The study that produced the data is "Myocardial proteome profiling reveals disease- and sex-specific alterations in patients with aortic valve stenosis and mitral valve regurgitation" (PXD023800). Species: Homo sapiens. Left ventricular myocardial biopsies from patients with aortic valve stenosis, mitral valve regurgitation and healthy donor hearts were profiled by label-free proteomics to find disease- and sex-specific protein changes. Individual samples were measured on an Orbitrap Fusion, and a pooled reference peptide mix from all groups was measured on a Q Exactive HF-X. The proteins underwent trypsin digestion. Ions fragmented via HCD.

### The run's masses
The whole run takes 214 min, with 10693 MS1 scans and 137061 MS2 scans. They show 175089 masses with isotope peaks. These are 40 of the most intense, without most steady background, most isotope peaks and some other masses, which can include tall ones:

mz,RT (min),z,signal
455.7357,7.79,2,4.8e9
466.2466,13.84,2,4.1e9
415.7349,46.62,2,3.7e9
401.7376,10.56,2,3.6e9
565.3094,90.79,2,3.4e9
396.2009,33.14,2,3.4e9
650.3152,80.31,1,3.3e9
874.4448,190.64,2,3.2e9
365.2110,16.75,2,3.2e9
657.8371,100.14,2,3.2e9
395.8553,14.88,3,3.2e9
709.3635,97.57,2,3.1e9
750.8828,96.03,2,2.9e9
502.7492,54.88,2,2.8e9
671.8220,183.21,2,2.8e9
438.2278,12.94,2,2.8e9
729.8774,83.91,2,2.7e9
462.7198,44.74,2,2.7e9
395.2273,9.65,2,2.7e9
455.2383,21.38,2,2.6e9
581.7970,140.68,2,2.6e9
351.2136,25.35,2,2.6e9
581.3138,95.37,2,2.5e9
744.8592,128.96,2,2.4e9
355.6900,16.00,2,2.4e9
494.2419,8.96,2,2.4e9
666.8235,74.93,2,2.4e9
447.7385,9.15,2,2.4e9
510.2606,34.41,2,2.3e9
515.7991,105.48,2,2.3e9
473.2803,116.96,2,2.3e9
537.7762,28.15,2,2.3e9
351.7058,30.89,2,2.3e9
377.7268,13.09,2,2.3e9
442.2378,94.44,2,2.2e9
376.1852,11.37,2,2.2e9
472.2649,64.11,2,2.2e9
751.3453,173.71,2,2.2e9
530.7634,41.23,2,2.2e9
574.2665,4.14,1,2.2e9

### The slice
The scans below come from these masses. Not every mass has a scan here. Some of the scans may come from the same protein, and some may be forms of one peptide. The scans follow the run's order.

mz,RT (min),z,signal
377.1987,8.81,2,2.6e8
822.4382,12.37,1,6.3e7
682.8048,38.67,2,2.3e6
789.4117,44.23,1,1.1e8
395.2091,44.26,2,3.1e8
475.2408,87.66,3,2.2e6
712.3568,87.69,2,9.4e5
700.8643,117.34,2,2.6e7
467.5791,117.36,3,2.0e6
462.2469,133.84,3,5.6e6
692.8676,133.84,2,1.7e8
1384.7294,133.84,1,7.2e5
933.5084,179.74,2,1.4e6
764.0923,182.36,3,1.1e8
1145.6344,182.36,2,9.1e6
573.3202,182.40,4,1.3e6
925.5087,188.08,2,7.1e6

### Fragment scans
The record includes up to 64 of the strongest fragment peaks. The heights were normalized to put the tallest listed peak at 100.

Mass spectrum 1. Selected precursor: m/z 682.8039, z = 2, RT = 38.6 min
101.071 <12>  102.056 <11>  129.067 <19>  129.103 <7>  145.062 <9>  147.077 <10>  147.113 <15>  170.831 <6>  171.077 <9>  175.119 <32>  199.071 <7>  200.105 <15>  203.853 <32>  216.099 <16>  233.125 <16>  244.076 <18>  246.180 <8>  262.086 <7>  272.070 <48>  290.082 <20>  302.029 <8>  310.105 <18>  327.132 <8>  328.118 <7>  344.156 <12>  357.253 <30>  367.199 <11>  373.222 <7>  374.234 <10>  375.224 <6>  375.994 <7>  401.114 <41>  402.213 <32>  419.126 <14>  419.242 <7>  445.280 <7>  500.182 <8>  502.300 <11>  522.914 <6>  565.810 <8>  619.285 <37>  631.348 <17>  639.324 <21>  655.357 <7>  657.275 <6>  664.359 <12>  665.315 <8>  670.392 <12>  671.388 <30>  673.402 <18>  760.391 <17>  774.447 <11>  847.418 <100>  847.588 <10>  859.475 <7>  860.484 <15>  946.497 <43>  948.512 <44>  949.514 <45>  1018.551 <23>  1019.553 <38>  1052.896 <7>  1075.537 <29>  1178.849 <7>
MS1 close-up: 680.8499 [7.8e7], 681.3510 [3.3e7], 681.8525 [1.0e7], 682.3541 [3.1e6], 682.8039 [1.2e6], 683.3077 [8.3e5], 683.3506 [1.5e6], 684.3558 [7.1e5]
Peak labels:
147.113 → y1
246.180 → y2
374.234 → y3
445.280 → y4
502.300 → y5
631.348 → y6
760.391 → y7
847.418 → y8
946.497 → y9
1075.537 → y10
290.082 → b2
419.126 → b3
129.103 → y1-18
272.070 → b2-18
401.114 → b3-18
500.182 → b4-18
102.056 → a1
262.086 → a2
101.071 → immonium Q
Ranked matches:
#1 EC[Carbamidomethyl]EVSEEGAQVK 99%

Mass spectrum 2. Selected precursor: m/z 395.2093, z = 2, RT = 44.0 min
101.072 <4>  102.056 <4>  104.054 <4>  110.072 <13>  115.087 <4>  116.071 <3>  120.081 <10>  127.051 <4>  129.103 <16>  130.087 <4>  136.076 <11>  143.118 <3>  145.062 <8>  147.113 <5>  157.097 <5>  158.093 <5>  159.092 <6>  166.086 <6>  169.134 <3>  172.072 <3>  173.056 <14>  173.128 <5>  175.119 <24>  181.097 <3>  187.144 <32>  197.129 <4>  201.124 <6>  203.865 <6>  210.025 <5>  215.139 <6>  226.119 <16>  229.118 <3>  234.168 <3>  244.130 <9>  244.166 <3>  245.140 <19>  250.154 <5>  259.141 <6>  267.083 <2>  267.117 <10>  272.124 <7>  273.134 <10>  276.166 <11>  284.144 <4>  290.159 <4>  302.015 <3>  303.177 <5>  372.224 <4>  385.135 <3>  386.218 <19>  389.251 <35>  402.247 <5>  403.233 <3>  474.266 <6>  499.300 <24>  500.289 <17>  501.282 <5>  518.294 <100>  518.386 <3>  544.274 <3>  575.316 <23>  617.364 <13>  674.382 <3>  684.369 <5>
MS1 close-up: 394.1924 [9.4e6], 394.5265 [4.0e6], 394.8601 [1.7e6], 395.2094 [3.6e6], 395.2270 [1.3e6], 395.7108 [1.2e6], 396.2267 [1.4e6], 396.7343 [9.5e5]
Peak labels:
175.119 → y1
276.166 → y2
389.251 → y3
518.294 → y4
617.364 → y5
674.382 → y6
173.056 → b2
272.124 → b3
158.093 → y1-17
259.141 → y2-17
372.224 → y3-17
500.289 → y4-18
145.062 → a2
244.130 → a3
129.103 → internal-GV-28
157.097 → internal-GV
187.144 → internal-LT-28
197.129 → internal-LT-18
201.124 → internal-VE-28
215.139 → internal-LT
229.118 → internal-VE
102.056 → immonium E
Ranked matches:
#1 DGVELTR 99%

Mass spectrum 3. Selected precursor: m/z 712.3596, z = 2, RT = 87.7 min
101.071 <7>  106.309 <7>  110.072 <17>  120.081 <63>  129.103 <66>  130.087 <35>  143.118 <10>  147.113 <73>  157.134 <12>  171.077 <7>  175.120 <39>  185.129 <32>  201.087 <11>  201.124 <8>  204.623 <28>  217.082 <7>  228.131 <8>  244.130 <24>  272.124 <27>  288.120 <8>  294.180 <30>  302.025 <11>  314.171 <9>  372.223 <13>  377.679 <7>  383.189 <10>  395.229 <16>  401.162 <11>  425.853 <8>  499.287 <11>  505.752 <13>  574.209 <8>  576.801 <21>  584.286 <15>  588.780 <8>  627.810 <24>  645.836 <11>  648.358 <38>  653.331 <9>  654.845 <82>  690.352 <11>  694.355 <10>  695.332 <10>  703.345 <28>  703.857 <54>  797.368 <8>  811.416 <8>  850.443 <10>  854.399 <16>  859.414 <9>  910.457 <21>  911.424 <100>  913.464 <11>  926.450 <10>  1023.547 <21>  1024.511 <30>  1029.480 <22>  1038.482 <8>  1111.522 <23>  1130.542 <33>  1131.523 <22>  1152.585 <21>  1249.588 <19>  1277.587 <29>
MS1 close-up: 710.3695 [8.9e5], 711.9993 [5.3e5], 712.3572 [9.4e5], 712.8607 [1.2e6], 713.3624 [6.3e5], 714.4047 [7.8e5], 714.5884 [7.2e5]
Against scan 2, this peptide measures about 634.30 Da heavier. The peaks in common include that scan's b3. Moved by the same mass: scan 2's y2 to 910.457 (y7 here), y3 to 1023.547 (y8 here), y4 to 1152.585 (y9 here).
Peak labels:
147.113 → y1
294.180 → y2
395.229 → y3
910.457 → y7
1023.547 → y8
1152.585 → y9
576.801 → y9^2
654.845 → y11^2
272.124 → b3
401.162 → b4
1029.480 → b9
1130.542 → b10
1277.587 → b11
129.103 → y1-18
130.087 → y1-17
645.836 → y11-18^2
244.130 → a3
703.345 → precursor-18^2
703.857 → precursor-17^2
120.081 → immonium F
Ranked matches:
#1 DGVELTREETFK 99%

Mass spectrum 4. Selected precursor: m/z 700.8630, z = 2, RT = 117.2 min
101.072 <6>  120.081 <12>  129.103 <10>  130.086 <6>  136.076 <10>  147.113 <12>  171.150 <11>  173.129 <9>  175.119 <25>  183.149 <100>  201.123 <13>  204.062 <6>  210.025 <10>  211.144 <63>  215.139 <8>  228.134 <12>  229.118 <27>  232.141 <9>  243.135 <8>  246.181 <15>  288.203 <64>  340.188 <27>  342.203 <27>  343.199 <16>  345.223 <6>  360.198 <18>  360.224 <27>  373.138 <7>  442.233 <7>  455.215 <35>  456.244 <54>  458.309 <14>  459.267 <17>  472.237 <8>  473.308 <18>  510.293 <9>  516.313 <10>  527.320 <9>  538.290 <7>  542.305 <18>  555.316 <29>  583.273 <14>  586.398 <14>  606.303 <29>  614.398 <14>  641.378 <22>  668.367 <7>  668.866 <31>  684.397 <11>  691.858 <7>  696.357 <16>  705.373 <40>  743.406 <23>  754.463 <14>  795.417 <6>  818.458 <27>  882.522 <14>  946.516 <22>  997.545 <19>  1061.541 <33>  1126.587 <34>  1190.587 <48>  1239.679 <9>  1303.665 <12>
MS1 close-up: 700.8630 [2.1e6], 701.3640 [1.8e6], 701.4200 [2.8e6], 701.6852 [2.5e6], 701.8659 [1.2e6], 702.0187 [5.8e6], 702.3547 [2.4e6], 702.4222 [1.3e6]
Peak labels:
175.119 → y1
360.198 → y3
459.267 → y4
606.303 → y5
705.373 → y6
818.458 → y7
946.516 → y8
1061.541 → y9
1190.587 → y10
1303.665 → y11
211.144 → b2
340.188 → b3
455.215 → b4
583.273 → b5
696.357 → b6
542.305 → y5-64
641.378 → y6-64
754.463 → y7-64
882.522 → y8-64
997.545 → y9-64
1126.587 → y10-64
183.149 → a2
668.367 → a6
668.866 → precursor-64^2
691.858 → precursor-18^2
215.139 → internal-LE-28
243.135 → internal-LE
373.138 → internal-EDQ
456.244 → internal-DQLV
101.072 → immonium Q
Ranked matches:
#1 PLEDQLVM[Oxidation]VGQR 99%

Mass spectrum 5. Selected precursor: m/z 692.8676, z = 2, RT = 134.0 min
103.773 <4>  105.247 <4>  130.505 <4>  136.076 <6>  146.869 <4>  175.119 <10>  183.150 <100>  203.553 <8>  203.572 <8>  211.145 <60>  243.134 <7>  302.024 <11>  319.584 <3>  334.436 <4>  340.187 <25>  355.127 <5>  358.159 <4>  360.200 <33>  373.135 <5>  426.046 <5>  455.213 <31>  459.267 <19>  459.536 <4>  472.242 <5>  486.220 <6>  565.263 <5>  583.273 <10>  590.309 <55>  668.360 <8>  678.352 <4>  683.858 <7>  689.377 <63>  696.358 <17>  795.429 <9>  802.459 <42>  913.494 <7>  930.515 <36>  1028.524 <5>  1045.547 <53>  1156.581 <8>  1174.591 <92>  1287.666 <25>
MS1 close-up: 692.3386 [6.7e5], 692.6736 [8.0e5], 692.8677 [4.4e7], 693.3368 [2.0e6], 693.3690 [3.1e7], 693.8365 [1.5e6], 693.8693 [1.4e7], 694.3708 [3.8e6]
Compared with scan 4, this peptide measures about 15.99 Da lighter. Recurring here: that scan's b2, b3, b4, b5, b6, y1, y3 and y4. Moved by the same mass: that scan's y5 to 590.309, y6 to 689.377, y7 to 802.459, y8 to 930.515, y9 to 1045.547.
Peak labels:
175.119 → y1
360.200 → y3
459.267 → y4
590.309 → y5
689.377 → y6
802.459 → y7
930.515 → y8
1045.547 → y9
1174.591 → y10
1287.666 → y11
211.145 → b2
340.187 → b3
455.213 → b4
583.273 → b5
696.358 → b6
795.429 → b7
913.494 → y8-17
1028.524 → y9-17
1156.581 → y10-18
565.263 → b5-18
678.352 → b6-18
183.150 → a2
668.360 → a6
683.858 → precursor-18^2
243.134 → internal-LE
355.127 → internal-EDQ-18
358.159 → internal-LED
373.135 → internal-EDQ
486.220 → internal-LEDQ
Ranked matches:
#1 PLEDQLVMVGQR 99%

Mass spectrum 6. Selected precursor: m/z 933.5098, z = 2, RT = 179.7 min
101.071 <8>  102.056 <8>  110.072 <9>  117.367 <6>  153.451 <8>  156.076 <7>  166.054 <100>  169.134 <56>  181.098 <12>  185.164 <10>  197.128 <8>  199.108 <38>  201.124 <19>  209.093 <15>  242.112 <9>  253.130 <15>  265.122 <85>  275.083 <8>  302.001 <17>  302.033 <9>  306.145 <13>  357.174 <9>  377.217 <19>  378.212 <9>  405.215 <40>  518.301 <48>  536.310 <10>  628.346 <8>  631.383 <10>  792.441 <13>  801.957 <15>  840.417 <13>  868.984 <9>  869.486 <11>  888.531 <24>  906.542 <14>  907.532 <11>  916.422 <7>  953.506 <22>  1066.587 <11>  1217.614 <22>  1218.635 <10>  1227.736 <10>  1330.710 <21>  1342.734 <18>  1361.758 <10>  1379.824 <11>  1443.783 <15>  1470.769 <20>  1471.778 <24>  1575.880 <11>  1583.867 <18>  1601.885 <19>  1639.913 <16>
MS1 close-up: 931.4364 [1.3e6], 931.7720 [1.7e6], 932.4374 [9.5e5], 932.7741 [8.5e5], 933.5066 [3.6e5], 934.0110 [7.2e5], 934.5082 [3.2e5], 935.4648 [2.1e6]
Peak labels:
166.054 → y1
265.122 → y2
378.212 → y3
1217.614 → y10
1330.710 → y11
1443.783 → y12
1639.913 → y14
868.984 → y15^2
536.310 → b5
906.542 → b8
1601.885 → b14
201.124 → y2-64
209.093 → b2-18
306.145 → b3-18
405.215 → b4-18
518.301 → b5-18
631.383 → b6-18
888.531 → b8-18
1342.734 → b12-18
1471.778 → b13-17
1583.867 → b14-18
792.441 → b14-18^2
102.056 → a1
199.108 → a2
169.134 → internal-PV-28
197.128 → internal-PV
101.071 → immonium Q
869.486 → y15^2+i
Ranked matches:
#1 EPPVLITRPLEDQLVM[Oxidation] 99%

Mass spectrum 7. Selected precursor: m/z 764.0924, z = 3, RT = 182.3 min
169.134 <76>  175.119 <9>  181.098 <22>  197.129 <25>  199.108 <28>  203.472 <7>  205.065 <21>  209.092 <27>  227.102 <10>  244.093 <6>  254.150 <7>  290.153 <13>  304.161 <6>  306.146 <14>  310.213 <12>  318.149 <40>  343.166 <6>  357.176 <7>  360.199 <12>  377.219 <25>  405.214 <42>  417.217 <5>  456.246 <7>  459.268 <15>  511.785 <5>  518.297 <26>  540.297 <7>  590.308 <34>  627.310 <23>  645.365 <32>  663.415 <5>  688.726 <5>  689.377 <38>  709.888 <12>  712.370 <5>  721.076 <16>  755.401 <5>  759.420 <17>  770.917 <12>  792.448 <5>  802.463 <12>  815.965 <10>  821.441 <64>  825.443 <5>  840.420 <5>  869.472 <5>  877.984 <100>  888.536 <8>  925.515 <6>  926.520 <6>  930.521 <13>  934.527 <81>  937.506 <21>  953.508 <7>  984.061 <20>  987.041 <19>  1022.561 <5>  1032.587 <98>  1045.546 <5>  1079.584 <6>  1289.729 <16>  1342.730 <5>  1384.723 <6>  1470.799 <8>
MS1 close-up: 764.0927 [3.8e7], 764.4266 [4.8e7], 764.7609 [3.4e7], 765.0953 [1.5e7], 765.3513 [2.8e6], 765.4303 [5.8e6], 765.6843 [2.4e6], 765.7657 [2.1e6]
Compared with scan 5, this peptide measures about 905.53 Da heavier. Shared peaks include scan 5's y1, y3, y4, y5, y6, y7, y8 and y9.
Peak labels:
175.119 → y1
360.199 → y3
459.268 → y4
590.308 → y5
689.377 → y6
802.463 → y7
930.521 → y8
1045.546 → y9
1384.723 → y12
770.917 → y13^2
821.441 → y14^2
877.984 → y15^2
934.527 → y16^2
984.061 → y17^2
1032.587 → y18^2
688.726 → y18^3
721.076 → y19^3
227.102 → b2
869.472 → y15-17^2
925.515 → y16-18^2
209.092 → b2-18
306.146 → b3-18
405.214 → b4-18
518.297 → b5-18
888.536 → b8-18
1342.730 → b12-18
1470.799 → b13-18
792.448 → b14-18^2
199.108 → a2
169.134 → internal-PV-28
197.129 → internal-PV
244.093 → internal-DQ
310.213 → internal-PVL
357.176 → internal-DQL
456.246 → internal-DQLV
Ranked matches:
#1 EPPVLITRPLEDQLVMVGQR 99%

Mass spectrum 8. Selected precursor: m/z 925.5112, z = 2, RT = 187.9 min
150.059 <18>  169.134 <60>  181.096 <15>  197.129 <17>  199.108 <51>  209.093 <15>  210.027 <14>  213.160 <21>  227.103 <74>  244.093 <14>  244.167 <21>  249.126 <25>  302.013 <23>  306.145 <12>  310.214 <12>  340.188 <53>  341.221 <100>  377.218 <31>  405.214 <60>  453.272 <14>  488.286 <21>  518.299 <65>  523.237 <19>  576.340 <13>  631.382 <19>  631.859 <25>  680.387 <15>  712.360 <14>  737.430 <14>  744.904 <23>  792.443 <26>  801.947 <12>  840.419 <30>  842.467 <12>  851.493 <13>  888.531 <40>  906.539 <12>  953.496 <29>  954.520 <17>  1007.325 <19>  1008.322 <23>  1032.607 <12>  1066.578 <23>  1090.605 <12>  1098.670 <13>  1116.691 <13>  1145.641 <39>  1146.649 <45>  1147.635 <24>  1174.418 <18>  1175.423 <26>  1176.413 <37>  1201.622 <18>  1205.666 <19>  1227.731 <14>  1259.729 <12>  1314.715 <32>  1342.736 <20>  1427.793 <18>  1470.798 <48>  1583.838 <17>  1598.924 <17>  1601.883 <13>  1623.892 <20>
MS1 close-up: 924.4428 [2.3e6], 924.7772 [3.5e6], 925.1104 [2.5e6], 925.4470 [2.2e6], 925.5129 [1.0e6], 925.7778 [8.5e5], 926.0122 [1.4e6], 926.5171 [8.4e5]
Against scan 6, this peptide measures about 16.00 Da lighter. Shared peaks include that scan's b8 and b14. Moved by the same mass: scan 6's y1 to 150.059, y2 to 249.126, y10 to 1201.622, y11 to 1314.715, y12 to 1427.793.
Peak labels:
150.059 → y1
249.126 → y2
1201.622 → y10
1314.715 → y11
1427.793 → y12
1623.892 → y14
227.103 → b2
906.539 → b8
1116.691 → b10
744.904 → b13^2
1601.883 → b14
209.093 → b2-18
306.145 → b3-18
405.214 → b4-18
518.299 → b5-18
631.382 → b6-18
888.531 → b8-18
1098.670 → b10-18
1342.736 → b12-18
1470.798 → b13-18
792.443 → b14-18^2
842.467 → b15-17^2
199.108 → a2
169.134 → internal-PV-28
197.129 → internal-PV
213.160 → internal-VL
244.093 → internal-DQ
310.214 → internal-PVL
340.188 → internal-PLE
341.221 → internal-QLV
Ranked matches:
#1 EPPVLITRPLEDQLVM 99%

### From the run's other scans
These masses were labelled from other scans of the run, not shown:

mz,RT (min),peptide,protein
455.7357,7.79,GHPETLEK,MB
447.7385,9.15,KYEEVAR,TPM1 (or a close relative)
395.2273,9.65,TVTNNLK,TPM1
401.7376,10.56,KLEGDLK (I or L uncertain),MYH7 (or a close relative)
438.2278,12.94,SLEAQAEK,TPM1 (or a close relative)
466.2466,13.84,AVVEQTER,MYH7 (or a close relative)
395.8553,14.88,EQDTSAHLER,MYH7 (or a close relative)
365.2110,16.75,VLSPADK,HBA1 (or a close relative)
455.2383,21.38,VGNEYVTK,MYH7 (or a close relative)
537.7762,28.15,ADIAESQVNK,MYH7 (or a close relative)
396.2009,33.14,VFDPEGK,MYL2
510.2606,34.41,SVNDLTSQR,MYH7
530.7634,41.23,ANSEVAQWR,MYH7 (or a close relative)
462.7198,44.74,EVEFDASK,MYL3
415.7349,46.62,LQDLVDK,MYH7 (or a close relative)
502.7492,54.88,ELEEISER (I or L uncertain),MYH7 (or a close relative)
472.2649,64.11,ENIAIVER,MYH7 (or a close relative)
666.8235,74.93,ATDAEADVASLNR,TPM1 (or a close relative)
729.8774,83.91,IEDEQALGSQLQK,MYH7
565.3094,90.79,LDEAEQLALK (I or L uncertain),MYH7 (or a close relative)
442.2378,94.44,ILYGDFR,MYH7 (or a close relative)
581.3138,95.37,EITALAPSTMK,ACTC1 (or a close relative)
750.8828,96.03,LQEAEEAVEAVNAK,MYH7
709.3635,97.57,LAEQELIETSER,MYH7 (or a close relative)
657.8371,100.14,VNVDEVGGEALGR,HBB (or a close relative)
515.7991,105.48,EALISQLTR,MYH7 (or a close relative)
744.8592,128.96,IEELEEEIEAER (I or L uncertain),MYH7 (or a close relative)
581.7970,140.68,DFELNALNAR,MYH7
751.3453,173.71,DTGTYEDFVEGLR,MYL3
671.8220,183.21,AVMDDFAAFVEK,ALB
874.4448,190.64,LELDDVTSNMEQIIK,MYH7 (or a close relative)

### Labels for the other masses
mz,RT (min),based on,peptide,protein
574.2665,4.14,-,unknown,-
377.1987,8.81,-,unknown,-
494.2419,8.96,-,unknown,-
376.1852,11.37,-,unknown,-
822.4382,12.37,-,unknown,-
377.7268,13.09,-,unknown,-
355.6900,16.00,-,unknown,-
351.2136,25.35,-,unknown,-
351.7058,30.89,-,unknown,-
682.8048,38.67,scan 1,EC[Carbamidomethyl]EVSEEGAQVK,MYBPC3
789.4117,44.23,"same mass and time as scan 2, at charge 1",DGVELTR,MYBPC3 (or a close relative)
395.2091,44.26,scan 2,DGVELTR,MYBPC3 (or a close relative)
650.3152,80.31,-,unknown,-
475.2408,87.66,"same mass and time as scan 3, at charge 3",DGVELTREETFK,MYBPC3
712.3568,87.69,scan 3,DGVELTREETFK,MYBPC3
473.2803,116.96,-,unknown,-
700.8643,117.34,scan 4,PLEDQLVM[Oxidation]VGQR,MYBPC3
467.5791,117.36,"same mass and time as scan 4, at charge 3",PLEDQLVM[Oxidation]VGQR,MYBPC3
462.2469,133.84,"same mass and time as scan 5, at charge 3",PLEDQLVMVGQR,MYBPC3
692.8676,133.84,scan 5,PLEDQLVMVGQR,MYBPC3
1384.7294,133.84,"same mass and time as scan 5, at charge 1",PLEDQLVMVGQR,MYBPC3
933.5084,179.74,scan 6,EPPVLITRPLEDQLVM[Oxidation],MYBPC3
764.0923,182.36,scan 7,EPPVLITRPLEDQLVMVGQR,MYBPC3
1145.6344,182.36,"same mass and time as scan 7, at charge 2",EPPVLITRPLEDQLVMVGQR,MYBPC3
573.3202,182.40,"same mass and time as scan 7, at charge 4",EPPVLITRPLEDQLVMVGQR,MYBPC3
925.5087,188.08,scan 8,EPPVLITRPLEDQLVM,MYBPC3

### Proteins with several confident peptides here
- Scans 1, 2, 3, 4, 5, 6, 7 and 8: 6 peptides of Myosin-binding protein C, cardiac-type (MYBPC3, Q14896). These scans cover residues 451-470, 474-485 and 489-500 of its 1274 residues. 1 of the peptides could also come from a close relative.